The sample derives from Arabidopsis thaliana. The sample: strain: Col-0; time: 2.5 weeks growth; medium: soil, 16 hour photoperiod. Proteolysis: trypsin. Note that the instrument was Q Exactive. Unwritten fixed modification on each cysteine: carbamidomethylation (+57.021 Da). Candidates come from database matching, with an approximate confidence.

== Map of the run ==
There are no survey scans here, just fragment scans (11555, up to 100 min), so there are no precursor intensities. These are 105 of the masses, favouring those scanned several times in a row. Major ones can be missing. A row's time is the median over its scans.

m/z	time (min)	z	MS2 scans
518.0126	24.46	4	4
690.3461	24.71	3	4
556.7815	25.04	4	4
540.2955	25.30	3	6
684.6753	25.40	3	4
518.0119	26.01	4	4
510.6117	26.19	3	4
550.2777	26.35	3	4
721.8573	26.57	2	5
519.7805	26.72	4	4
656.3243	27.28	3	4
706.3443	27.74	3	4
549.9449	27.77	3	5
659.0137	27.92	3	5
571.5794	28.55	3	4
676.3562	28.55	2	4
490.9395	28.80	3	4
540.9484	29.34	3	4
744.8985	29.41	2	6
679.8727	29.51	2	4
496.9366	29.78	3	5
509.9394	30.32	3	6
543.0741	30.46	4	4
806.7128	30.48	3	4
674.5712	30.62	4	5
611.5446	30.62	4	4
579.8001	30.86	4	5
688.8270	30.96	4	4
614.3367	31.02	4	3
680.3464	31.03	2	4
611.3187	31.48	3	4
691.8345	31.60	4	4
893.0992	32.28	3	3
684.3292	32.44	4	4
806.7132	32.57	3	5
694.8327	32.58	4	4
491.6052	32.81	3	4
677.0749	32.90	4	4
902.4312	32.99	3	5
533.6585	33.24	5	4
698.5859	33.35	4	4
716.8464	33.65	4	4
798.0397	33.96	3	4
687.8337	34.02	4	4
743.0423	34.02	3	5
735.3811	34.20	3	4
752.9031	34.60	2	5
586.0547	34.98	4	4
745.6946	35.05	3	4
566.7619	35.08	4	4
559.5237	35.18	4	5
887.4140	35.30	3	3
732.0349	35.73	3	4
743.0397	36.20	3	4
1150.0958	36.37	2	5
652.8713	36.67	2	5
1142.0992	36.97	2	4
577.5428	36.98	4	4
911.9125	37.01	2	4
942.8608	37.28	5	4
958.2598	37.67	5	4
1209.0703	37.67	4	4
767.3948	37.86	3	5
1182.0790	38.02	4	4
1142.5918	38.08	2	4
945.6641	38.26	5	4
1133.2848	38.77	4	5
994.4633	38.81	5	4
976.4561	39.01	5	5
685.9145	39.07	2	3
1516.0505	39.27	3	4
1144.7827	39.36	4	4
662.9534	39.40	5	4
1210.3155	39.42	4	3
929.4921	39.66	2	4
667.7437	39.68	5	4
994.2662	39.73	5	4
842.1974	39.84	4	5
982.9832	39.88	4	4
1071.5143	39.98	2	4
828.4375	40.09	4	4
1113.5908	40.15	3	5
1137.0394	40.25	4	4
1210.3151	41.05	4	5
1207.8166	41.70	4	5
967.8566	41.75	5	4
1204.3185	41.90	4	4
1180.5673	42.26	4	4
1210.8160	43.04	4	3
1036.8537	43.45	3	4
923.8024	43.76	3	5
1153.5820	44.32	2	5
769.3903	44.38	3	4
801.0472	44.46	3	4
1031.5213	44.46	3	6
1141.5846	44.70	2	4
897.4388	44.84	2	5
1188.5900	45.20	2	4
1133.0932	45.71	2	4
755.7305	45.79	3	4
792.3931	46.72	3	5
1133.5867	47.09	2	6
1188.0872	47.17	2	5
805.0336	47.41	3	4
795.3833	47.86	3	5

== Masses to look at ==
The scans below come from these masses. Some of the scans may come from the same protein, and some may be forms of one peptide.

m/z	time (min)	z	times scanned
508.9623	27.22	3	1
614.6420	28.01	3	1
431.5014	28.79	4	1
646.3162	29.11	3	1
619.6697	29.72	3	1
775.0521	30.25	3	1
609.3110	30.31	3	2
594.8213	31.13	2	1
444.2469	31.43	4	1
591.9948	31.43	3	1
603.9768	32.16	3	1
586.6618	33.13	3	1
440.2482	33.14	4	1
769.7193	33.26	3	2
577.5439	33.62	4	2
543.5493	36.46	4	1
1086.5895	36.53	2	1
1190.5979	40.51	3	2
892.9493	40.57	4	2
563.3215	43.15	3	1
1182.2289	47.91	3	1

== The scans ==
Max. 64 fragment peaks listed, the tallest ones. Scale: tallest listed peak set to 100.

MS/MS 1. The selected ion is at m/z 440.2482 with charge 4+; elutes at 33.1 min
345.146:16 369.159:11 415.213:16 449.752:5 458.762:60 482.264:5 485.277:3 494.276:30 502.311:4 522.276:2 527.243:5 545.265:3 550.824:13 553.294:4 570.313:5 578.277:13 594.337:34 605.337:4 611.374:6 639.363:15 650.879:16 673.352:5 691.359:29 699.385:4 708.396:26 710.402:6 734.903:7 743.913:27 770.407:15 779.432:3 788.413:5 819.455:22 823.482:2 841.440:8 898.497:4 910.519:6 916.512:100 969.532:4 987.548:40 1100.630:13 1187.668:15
Plausible peptides:
* ISAADLSLAPKLYHMK, probability 99%
Source protein: Glutathione S-transferase DHAR3, chloroplastic (DHAR3, Q8LE52)
Fragment assignments: 415.213 [y3] | 578.277 [y4] | 691.359 [y5] | 819.455 [y6] | 916.512 [y7] | 458.762 [y7^2+] | 987.548 [y8] | 494.276 [y8^2+] | 1100.630 [y9] | 550.824 [y9^2+] | 1187.668 [y10] | 594.337 [y10^2+] | 650.879 [y11^2+] | 708.396 [y12^2+] | 743.913 [y13^2+] | 779.432 [y14^2+] | 699.385 [y12-H2O^2+] | 734.903 [y13-H2O^2+] | 553.294 [b6-H2O] | 639.363 [int. PKLYH] | 770.407 [int. PKLYHM]

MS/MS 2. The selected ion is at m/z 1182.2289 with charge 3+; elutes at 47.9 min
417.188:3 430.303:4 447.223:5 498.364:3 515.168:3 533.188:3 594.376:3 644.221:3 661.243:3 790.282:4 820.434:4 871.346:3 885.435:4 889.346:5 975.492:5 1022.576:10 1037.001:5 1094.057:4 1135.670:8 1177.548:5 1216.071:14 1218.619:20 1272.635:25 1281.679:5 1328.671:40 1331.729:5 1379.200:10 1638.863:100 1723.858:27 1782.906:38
Plausible peptides:
* DSGDGTEQVLLDELTTFNDYIKDNGPFINGEK, probability 90%
Source protein: Glutathione S-transferase DHAR3, chloroplastic (DHAR3, Q8LE52)
Fragment assignments: 447.223 [y4] | 975.492 [y9] | 1218.619 [y11] | 1331.729 [y12] | 1723.858 [y15] | 1037.001 [y18^2+] | 1328.671 [y23^2+] | 533.188 [b6] | 790.282 [b8] | 889.346 [b9] | 515.168 [b6-H2O] | 644.221 [b7-H2O] | 871.346 [b9-H2O]

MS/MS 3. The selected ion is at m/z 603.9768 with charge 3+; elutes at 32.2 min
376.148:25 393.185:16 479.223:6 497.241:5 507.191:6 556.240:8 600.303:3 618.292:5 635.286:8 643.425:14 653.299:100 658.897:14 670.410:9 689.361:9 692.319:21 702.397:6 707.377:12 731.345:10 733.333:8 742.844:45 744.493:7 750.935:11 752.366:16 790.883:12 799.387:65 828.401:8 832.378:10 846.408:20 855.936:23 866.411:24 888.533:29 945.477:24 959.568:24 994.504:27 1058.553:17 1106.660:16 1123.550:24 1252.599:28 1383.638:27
Plausible peptides:
* VLLTMEEKNVPYDMK, probability 99%
Source protein: Glutathione S-transferase DHAR3, chloroplastic (DHAR3, Q8LE52)
Fragment assignments: 393.185 [y3] | 556.240 [y4] | 653.299 [y5] | 752.366 [y6] | 866.411 [y7] | 994.504 [y8] | 1123.550 [y9] | 1252.599 [y10] | 1383.638 [y11] | 692.319 [y11^2+] | 742.844 [y12^2+] | 799.387 [y13^2+] | 855.936 [y14^2+] | 1058.553 [b9] | 635.286 [y5-H2O] | 618.292 [y10-NH3^2+] | 790.883 [y13-NH3^2+] | 507.191 [int. PYDM]

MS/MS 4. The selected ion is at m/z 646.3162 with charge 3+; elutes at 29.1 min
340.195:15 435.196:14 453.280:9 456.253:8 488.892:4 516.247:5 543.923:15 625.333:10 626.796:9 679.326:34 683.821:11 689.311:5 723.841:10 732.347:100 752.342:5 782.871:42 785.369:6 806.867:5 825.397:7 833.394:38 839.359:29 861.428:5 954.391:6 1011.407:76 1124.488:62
Plausible peptides:
* ASITTPNKLGDCPFCQK, probability 99%
Source protein: Glutathione S-transferase DHAR3, chloroplastic (DHAR3, Q8LE52)
Fragment assignments: 679.326 [y5] | 839.359 [y6] | 954.391 [y7] | 1011.407 [y8] | 1124.488 [y9] | 626.796 [y10^2+] | 683.821 [y11^2+] | 732.347 [y12^2+] | 782.871 [y13^2+] | 833.394 [y14^2+] | 723.841 [y12-NH3^2+] | 456.253 [b5-H2O] | 625.333 [int. PNKLGD]

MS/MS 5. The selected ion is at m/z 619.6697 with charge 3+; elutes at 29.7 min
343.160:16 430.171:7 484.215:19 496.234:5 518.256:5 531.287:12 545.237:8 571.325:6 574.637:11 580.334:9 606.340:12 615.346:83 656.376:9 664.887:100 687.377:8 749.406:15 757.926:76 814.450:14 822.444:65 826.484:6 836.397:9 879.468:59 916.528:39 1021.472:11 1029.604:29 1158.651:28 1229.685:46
Plausible peptides:
* VNEWVAEITKRPASEK, probability 99%
Source protein: Glutathione S-transferase F2 (GSTF2, P46422) (or a close relative)
Fragment assignments: 531.287 [y5] | 687.377 [y6] | 916.528 [y8] | 1029.604 [y9] | 1158.651 [y10] | 1229.685 [y11] | 615.346 [y11^2+] | 664.887 [y12^2+] | 757.926 [y13^2+] | 822.444 [y14^2+] | 879.468 [y15^2+] | 343.160 [b3] | 571.325 [y10-NH3^2+] | 606.340 [y11-H2O^2+] | 656.376 [y12-NH3^2+] | 749.406 [y13-NH3^2+] | 430.171 [int. NEW]

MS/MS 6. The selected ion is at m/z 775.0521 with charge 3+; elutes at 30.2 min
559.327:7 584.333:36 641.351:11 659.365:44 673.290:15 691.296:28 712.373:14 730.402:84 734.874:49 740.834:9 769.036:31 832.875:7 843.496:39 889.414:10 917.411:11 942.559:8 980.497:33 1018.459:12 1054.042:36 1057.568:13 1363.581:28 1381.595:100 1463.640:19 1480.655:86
Plausible peptides:
* ESFTNTRAETEDVIAGW[+15.9949]RPK, probability 30%
* ESFTNTRAETEDVIAGWRP[+15.9949]K, probability 10%
Source protein: Glutathione S-transferase DHAR3, chloroplastic (DHAR3, Q8LE52), if the peptide is right
Fragment assignments for the first candidate: 659.365 [y5] | 730.402 [y6] | 843.496 [y7] | 942.559 [y8] | 1057.568 [y9] | 980.497 [y17^2+] | 1054.042 [y18^2+] | 1381.595 [b12] | 691.296 [b12^2+] | 1480.655 [b13] | 740.834 [b13^2+] | 832.875 [b15^2+] | 584.333 [y4-H2O] | 889.414 [b8-H2O] | 1018.459 [b9-H2O] | 1363.581 [b12-H2O] | 1463.640 [b13-NH3] | 769.036 [prec-H2O^3+]

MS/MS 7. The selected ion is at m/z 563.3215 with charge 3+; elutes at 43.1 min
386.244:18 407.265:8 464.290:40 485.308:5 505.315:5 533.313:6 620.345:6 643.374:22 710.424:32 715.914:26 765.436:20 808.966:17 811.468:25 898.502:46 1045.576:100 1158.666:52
Plausible peptides:
* ASVGSKIFSTFVGFLK, probability 99%
Source protein: Glutathione S-transferase DHAR3, chloroplastic (DHAR3, Q8LE52)
Fragment assignments: 407.265 [y3] | 464.290 [y4] | 710.424 [y6] | 811.468 [y7] | 898.502 [y8] | 1045.576 [y9] | 1158.666 [y10] | 715.914 [y13^2+] | 765.436 [y14^2+] | 808.966 [y15^2+] | 643.374 [b7]

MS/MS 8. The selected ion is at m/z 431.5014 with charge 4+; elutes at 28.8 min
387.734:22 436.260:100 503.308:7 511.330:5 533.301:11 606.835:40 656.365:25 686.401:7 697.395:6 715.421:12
Plausible peptides:
* [+42.0106]-AGIKVFGHPASIATRR, probability 90%
Source protein: Glutathione S-transferase F2 (GSTF2, P46422)
Fragment assignments: 503.308 [y4] | 387.734 [y7^2+] | 436.260 [y8^2+] | 533.301 [y10^2+] | 606.835 [y11^2+] | 656.365 [y12^2+] | 511.330 [b5] | 715.421 [b7] | 686.401 [y6-NH3] | 697.395 [b7-H2O]

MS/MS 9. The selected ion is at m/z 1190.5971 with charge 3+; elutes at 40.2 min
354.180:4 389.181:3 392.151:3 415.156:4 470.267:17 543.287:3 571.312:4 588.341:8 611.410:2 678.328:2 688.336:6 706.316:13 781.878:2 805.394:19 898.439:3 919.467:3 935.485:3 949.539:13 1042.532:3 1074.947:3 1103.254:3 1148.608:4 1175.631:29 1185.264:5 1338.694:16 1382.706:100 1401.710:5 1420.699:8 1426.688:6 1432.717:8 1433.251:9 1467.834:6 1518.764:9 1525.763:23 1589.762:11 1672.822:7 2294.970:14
Plausible peptides:
* FDEKWVPDSDVITQALEEKYPEPPLATPPEK isolated at M+1, probability 65%
* FDEKWVPDSDVITQ[+0.9840]ALEEKYPEPPLATPPEK, probability 25%
Source protein: Glutathione S-transferase DHAR3, chloroplastic (DHAR3, Q8LE52)
Fragment assignments for the first candidate: 470.267 [y4] | 571.312 [y5] | 949.539 [y9] | 1175.631 [y11] | 1338.694 [y12] | 919.467 [y16^2+] | 1382.706 [y25^2+] | 392.151 [b3] | 706.316 [b5] | 805.394 [b6] | 1589.762 [b28-H2O^2+] | 678.328 [a5]

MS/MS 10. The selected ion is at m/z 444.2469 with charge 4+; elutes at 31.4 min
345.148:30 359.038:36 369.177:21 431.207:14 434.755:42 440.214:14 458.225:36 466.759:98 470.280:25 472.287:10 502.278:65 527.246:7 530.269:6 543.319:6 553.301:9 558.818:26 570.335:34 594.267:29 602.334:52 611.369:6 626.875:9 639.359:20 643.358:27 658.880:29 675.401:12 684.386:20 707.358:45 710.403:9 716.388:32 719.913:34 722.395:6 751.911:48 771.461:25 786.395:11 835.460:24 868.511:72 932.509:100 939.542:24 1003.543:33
Relative to scan 1, the neutral mass is about 15.99 Da heavier. Shifted by that mass: scan 1's y3 to 431.207, y4 to 594.267, y5 to 707.358, y6 to 835.460, y7 to 932.509.
Plausible peptides:
* ISAADLSLAPKLYHM[+15.9949]K, probability 99%
Source protein: Glutathione S-transferase DHAR3, chloroplastic (DHAR3, Q8LE52)
Fragment assignments: 431.207 [y3] | 594.267 [y4] | 707.358 [y5] | 835.460 [y6] | 932.509 [y7] | 466.759 [y7^2+] | 1003.543 [y8] | 502.278 [y8^2+] | 558.818 [y9^2+] | 602.334 [y10^2+] | 658.880 [y11^2+] | 716.388 [y12^2+] | 751.911 [y13^2+] | 458.225 [b5] | 643.358 [y5-CH4SO] | 868.511 [y7-CH4SO] | 434.755 [y7-CH4SO^2+] | 939.542 [y8-CH4SO] | 470.280 [y8-CH4SO^2+] | 570.335 [y10-CH4SO^2+] | 626.875 [y11-CH4SO^2+] | 719.913 [y13-CH4SO^2+] | 440.214 [b5-H2O] | 553.301 [b6-H2O]

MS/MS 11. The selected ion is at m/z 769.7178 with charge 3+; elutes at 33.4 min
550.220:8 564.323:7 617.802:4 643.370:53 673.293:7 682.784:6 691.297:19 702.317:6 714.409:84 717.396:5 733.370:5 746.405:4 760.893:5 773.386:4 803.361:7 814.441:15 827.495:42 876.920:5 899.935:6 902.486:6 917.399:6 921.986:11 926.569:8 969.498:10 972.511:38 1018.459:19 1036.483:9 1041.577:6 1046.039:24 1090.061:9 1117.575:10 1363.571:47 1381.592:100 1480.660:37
Plausible peptides:
* ESFTNTRAETEDVIAGWRPK, probability 99%
Source protein: Glutathione S-transferase DHAR3, chloroplastic (DHAR3, Q8LE52)
Fragment assignments: 643.370 [y5] | 714.409 [y6] | 827.495 [y7] | 926.569 [y8] | 1041.577 [y9] | 814.441 [y14^2+] | 921.986 [y16^2+] | 972.511 [y17^2+] | 1046.039 [y18^2+] | 1036.483 [b9] | 1381.592 [b12] | 691.297 [b12^2+] | 1480.660 [b13] | 1018.459 [b9-H2O] | 1363.571 [b12-H2O] | 682.784 [b12-NH3^2+]

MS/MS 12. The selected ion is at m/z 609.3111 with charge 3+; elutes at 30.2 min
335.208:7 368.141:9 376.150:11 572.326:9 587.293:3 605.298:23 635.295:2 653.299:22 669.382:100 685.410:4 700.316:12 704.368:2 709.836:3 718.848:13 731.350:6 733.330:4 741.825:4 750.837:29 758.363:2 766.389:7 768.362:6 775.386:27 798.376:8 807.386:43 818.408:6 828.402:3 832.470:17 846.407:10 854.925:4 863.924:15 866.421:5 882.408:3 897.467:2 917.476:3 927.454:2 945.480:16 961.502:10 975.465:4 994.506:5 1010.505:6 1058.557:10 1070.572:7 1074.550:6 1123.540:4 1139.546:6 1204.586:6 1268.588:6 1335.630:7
Relative to scan 3, the neutral mass is about 16.00 Da heavier. Recurring here: scan 3's b9. Shifted by that mass: that scan's y6 to 768.362, y7 to 882.408, y8 to 1010.505, y9 to 1139.546, y10 to 1268.588.
Plausible peptides:
* VLLTMEEKNVPYDM[+15.9949]K, probability 70%
* VLLTM[+15.9949]EEKNVPYDMK, probability 25%
Source protein: Glutathione S-transferase DHAR3, chloroplastic (DHAR3, Q8LE52)
Fragment assignments for the first candidate: 768.362 [y6] | 882.408 [y7] | 1010.505 [y8] | 1139.546 [y9] | 1268.588 [y10] | 700.316 [y11^2+] | 750.837 [y12^2+] | 807.386 [y13^2+] | 863.924 [y14^2+] | 1058.557 [b9] | 605.298 [y5-CH4SO] | 704.368 [y6-CH4SO] | 818.408 [y7-CH4SO] | 1204.586 [y10-CH4SO] | 1335.630 [y11-CH4SO] | 718.848 [y12-CH4SO^2+] | 775.386 [y13-CH4SO^2+] | 798.376 [y13-H2O^2+] | 854.925 [y14-H2O^2+] | 376.150 [int. PYD]

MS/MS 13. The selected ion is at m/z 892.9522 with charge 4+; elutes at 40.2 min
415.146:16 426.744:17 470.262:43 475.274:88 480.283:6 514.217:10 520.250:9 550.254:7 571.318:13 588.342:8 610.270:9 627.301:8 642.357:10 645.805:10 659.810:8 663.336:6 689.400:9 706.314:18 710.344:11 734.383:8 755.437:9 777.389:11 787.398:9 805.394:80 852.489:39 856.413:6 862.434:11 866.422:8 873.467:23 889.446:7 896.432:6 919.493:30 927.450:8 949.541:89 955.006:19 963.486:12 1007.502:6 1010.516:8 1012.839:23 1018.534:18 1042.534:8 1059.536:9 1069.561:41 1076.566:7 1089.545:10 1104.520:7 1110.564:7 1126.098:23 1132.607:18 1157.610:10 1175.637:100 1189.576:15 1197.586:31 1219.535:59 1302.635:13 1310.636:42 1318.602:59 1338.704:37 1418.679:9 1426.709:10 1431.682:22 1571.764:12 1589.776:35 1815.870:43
Plausible peptides:
* FDEKWVPDSDVITQALEEKYPEPPLATPPEK, probability 99%
Source protein: Glutathione S-transferase DHAR3, chloroplastic (DHAR3, Q8LE52)
Fragment assignments: 470.262 [y4] | 571.318 [y5] | 642.357 [y6] | 755.437 [y7] | 852.489 [y8] | 426.744 [y8^2+] | 949.541 [y9] | 475.274 [y9^2+] | 1175.637 [y11] | 1338.704 [y12] | 919.493 [y16^2+] | 955.006 [y17^2+] | 1069.561 [y19^2+] | 1126.098 [y20^2+] | 520.250 [b4] | 805.394 [b6] | 1104.520 [b9] | 1219.535 [b10] | 610.270 [b10^2+] | 1318.602 [b11] | 659.810 [b11^2+] | 1431.682 [b12] | 866.422 [b15^2+] | 1197.586 [b20^2+] | 1310.636 [b22^2+] | 1010.516 [y18-NH3^2+] | 1589.776 [b28-H2O^2+] | 415.146 [int. PDSD] | 480.283 [int. PPLAT] | 514.217 [int. PDSDV] | 550.254 [int. EEKY] | 627.301 [int. PDSDVI]

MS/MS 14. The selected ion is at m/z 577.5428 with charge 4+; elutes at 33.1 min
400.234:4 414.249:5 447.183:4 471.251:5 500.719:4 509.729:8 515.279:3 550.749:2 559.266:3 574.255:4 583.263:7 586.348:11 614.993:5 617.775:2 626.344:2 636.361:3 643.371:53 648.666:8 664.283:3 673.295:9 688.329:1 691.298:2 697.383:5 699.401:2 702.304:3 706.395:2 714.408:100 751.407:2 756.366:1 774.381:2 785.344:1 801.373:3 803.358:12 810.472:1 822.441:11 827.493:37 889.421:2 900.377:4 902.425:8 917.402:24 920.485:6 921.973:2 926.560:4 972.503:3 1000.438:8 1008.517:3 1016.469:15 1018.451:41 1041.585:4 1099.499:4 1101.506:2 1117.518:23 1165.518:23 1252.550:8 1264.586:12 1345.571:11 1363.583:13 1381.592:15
The same neutral mass as scan 11, in a different charge state and at about the same time. The peaks in common include that scan's b12^2+, y5, y6, y7, y8, y9, y16^2+ and y17^2+.
Plausible peptides:
* ESFTNTRAETEDVIAGWRPK, probability 90%
Source protein: Glutathione S-transferase DHAR3, chloroplastic (DHAR3, Q8LE52)
Fragment assignments: 586.348 [y4] | 643.371 [y5] | 714.408 [y6] | 827.493 [y7] | 414.249 [y7^2+] | 926.560 [y8] | 1041.585 [y9] | 921.973 [y16^2+] | 614.993 [y16^3+] | 972.503 [y17^2+] | 648.666 [y17^3+] | 1381.592 [b12] | 691.298 [b12^2+] | 626.344 [y5-NH3] | 697.383 [y6-NH3] | 810.472 [y7-NH3] | 447.183 [b4-H2O] | 889.421 [b8-H2O] | 1018.451 [b9-H2O] | 509.729 [b9-H2O^2+] | 1363.583 [b12-H2O] | 471.251 [int. AGWR]

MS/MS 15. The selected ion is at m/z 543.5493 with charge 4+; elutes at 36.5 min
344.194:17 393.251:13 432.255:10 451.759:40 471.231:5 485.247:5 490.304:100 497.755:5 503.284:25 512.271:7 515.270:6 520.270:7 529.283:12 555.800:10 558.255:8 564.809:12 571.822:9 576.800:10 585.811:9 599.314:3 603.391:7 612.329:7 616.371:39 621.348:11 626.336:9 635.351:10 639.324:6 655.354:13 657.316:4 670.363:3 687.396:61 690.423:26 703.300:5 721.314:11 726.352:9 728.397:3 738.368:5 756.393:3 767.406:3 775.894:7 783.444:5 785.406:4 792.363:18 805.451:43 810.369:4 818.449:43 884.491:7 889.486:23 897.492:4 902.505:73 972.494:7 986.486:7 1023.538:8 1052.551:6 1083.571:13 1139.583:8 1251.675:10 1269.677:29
Plausible peptides:
* IALGHYKNWSVPDSLPFVK, probability 99%
Source protein: Glutathione S-transferase DHAR3, chloroplastic (DHAR3, Q8LE52)
Fragment assignments: 393.251 [y3] | 490.304 [y4] | 603.391 [y5] | 690.423 [y6] | 805.451 [y7] | 902.505 [y8] | 451.759 [y8^2+] | 655.354 [b6] | 783.444 [b7] | 897.492 [b8] | 1083.571 [b9] | 585.811 [b10^2+] | 1269.677 [b11] | 635.351 [b11^2+] | 884.491 [y8-H2O] | 576.800 [b10-H2O^2+] | 1251.675 [b11-H2O] | 626.336 [b11-H2O^2+] | 775.894 [b14-H2O^2+]

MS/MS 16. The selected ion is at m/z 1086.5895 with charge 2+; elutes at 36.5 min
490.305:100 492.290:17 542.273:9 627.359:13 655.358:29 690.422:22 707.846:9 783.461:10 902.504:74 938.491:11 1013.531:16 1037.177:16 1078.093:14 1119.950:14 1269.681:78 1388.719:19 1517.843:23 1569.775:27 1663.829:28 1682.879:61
Plausible peptides:
* IALGHYKNWSVPDSLPFVK isolated at M+1, probability 90%
Source protein: Glutathione S-transferase DHAR3, chloroplastic (DHAR3, Q8LE52)
Fragment assignments: 490.305 [y4] | 690.422 [y6] | 902.504 [y8] | 1388.719 [y12] | 492.290 [b5] | 655.358 [b6] | 783.461 [b7] | 1269.681 [b11]

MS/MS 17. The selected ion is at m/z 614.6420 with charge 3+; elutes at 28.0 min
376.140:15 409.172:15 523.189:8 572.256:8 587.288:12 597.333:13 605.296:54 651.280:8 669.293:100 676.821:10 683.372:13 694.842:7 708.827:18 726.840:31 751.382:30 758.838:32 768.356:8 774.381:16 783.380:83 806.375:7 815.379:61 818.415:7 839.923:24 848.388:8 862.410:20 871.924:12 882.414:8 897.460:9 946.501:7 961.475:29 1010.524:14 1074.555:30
Against scan 3, the neutral mass is about 32.00 Da heavier. Shifted by that mass, divided by the ion's charge: scan 3's y12^2+ to 758.838, y13^2+ to 815.379, y14^2+ to 871.924.
Plausible peptides:
* VLLTM[+15.9949]EEKNVPYDM[+15.9949]K, probability 99%
Source protein: Glutathione S-transferase DHAR3, chloroplastic (DHAR3, Q8LE52)
Fragment assignments: 409.172 [y3] | 669.293 [y5] | 768.356 [y6] | 882.414 [y7] | 758.838 [y12^2+] | 815.379 [y13^2+] | 871.924 [y14^2+] | 1074.555 [b9] | 605.296 [y5-CH4SO] | 651.280 [y5-H2O] | 946.501 [y8-CH4SO] | 726.840 [y12-CH4SO^2+] | 783.380 [y13-CH4SO^2+] | 806.375 [y13-H2O^2+] | 839.923 [y14-CH4SO^2+] | 523.189 [int. PYDM[+15.9949]]

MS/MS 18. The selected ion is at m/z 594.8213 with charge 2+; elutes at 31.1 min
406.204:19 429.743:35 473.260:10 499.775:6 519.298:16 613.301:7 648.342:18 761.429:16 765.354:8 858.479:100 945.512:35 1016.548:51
Plausible peptides:
* TAASPLEICVK, probability 99%
Source protein: Glutathione S-transferase DHAR3, chloroplastic (DHAR3, Q8LE52)
Fragment assignments: 519.298 [y4] | 648.342 [y5] | 761.429 [y6] | 858.479 [y7] | 429.743 [y7^2+] | 945.512 [y8] | 473.260 [y8^2+] | 1016.548 [y9] | 499.775 [y9-H2O^2+] | 613.301 [int. PLEIC]

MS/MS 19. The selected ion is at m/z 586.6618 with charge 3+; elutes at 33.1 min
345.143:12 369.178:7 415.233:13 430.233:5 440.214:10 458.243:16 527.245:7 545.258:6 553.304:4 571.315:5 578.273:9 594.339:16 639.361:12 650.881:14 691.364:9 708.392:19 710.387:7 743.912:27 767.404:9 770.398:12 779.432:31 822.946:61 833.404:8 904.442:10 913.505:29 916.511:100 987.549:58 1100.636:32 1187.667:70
Same neutral mass as scan 1, at another charge and at about the same time. The peaks in common include that scan's y8, y9, y10, y10^2+, y11^2+, y12^2+, y13^2+ and y14^2+.
Plausible peptides:
* ISAADLSLAPKLYHMK, probability 99%
Source protein: Glutathione S-transferase DHAR3, chloroplastic (DHAR3, Q8LE52)
Fragment assignments: 578.273 [y4] | 691.364 [y5] | 916.511 [y7] | 987.549 [y8] | 1100.636 [y9] | 1187.667 [y10] | 594.339 [y10^2+] | 650.881 [y11^2+] | 708.392 [y12^2+] | 743.912 [y13^2+] | 779.432 [y14^2+] | 822.946 [y15^2+] | 571.315 [b6] | 440.214 [b5-H2O] | 553.304 [b6-H2O] | 345.143 [int. SAAD] | 545.258 [int. LYHM] | 639.361 [int. PKLYH]

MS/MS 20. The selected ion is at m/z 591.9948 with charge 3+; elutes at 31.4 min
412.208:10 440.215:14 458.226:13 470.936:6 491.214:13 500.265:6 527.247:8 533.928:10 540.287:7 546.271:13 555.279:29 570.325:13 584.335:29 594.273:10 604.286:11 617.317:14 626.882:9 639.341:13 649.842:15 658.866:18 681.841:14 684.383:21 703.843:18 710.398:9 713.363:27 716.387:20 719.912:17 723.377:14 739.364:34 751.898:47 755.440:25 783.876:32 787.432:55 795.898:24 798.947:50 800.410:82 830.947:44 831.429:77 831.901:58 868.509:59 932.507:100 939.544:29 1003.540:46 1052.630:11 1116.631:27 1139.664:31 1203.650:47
Same neutral mass as scan 10, at another charge and at about the same time. Recurring here: scan 10's b5, y4, y7, y8, y11^2+, y12^2+ and y13^2+.
Plausible peptides:
* ISAADLSLAPKLYHM[+15.9949]K, probability 99%
Source protein: Glutathione S-transferase DHAR3, chloroplastic (DHAR3, Q8LE52)
Fragment assignments: 594.273 [y4] | 932.507 [y7] | 1003.540 [y8] | 1116.631 [y9] | 1203.650 [y10] | 658.866 [y11^2+] | 716.387 [y12^2+] | 751.898 [y13^2+] | 787.432 [y14^2+] | 830.947 [y15^2+] | 458.226 [b5] | 868.509 [y7-CH4SO] | 939.544 [y8-CH4SO] | 1052.630 [y9-CH4SO] | 1139.664 [y10-CH4SO] | 719.912 [y13-CH4SO^2+] | 798.947 [y15-CH4SO^2+] | 440.215 [b5-H2O]

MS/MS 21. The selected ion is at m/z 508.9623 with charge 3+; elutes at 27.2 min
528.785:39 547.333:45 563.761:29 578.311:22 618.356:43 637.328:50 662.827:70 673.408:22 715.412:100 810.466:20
Plausible peptides:
* AGIKVFGHPASIATR, probability 90%
Source protein: Glutathione S-transferase F2 (GSTF2, P46422)
Fragment assignments: 618.356 [y6] | 715.412 [y7] | 528.785 [y10^2+] | 578.311 [y11^2+] | 673.408 [b7] | 810.466 [b8]

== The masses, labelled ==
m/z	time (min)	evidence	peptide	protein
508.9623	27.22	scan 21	AGIKVFGHPASIATR	GSTF2
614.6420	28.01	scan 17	VLLTM[+15.9949]EEKNVPYDM[+15.9949]K	DHAR3
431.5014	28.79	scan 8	[+42.0106]-AGIKVFGHPASIATRR	GSTF2
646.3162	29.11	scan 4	ASITTPNKLGDCPFCQK	DHAR3
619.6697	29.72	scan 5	VNEWVAEITKRPASEK	GSTF2 (or a close relative)
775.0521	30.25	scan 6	ESFTNTRAETEDVIAGW[+15.9949]RPK (only a guess)	DHAR3, if the peptide is right
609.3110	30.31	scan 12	VLLTMEEKNVPYDM[+15.9949]K (site uncertain)	DHAR3
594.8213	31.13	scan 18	TAASPLEICVK	DHAR3
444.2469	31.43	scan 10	ISAADLSLAPKLYHM[+15.9949]K	DHAR3
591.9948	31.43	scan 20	ISAADLSLAPKLYHM[+15.9949]K	DHAR3
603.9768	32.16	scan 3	VLLTMEEKNVPYDMK	DHAR3
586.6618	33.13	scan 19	ISAADLSLAPKLYHMK	DHAR3
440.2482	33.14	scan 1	ISAADLSLAPKLYHMK	DHAR3
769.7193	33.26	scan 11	ESFTNTRAETEDVIAGWRPK	DHAR3
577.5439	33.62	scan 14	ESFTNTRAETEDVIAGWRPK	DHAR3
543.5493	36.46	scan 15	IALGHYKNWSVPDSLPFVK	DHAR3
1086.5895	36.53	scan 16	IALGHYKNWSVPDSLPFVK isolated at M+1	DHAR3
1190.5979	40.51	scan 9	FDEKWVPDSDVITQALEEKYPEPPLATPPEK isolated at M+1 (uncertain)	DHAR3
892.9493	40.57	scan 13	FDEKWVPDSDVITQALEEKYPEPPLATPPEK	DHAR3
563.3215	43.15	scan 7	ASVGSKIFSTFVGFLK	DHAR3
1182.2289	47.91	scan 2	DSGDGTEQVLLDELTTFNDYIKDNGPFINGEK	DHAR3

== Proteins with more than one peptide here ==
- Scans 1, 2, 3, 4, 7, 9, 10, 11, 12, 13, 14, 15, 16, 17, 18, 19 and 20: 9 peptides of Glutathione S-transferase DHAR3, chloroplastic (DHAR3, Q8LE52). These scans cover residues 44-86, 111-157, 160-226 and 236-255 of its 258 residues. Scan 6 may belong here too.
- Scans 5, 8 and 21: 3 peptides of Glutathione S-transferase F2 (GSTF2, P46422). These scans cover residues 2-17 and 195-210 of its 212 residues. 1 of the peptides could also come from a close relative.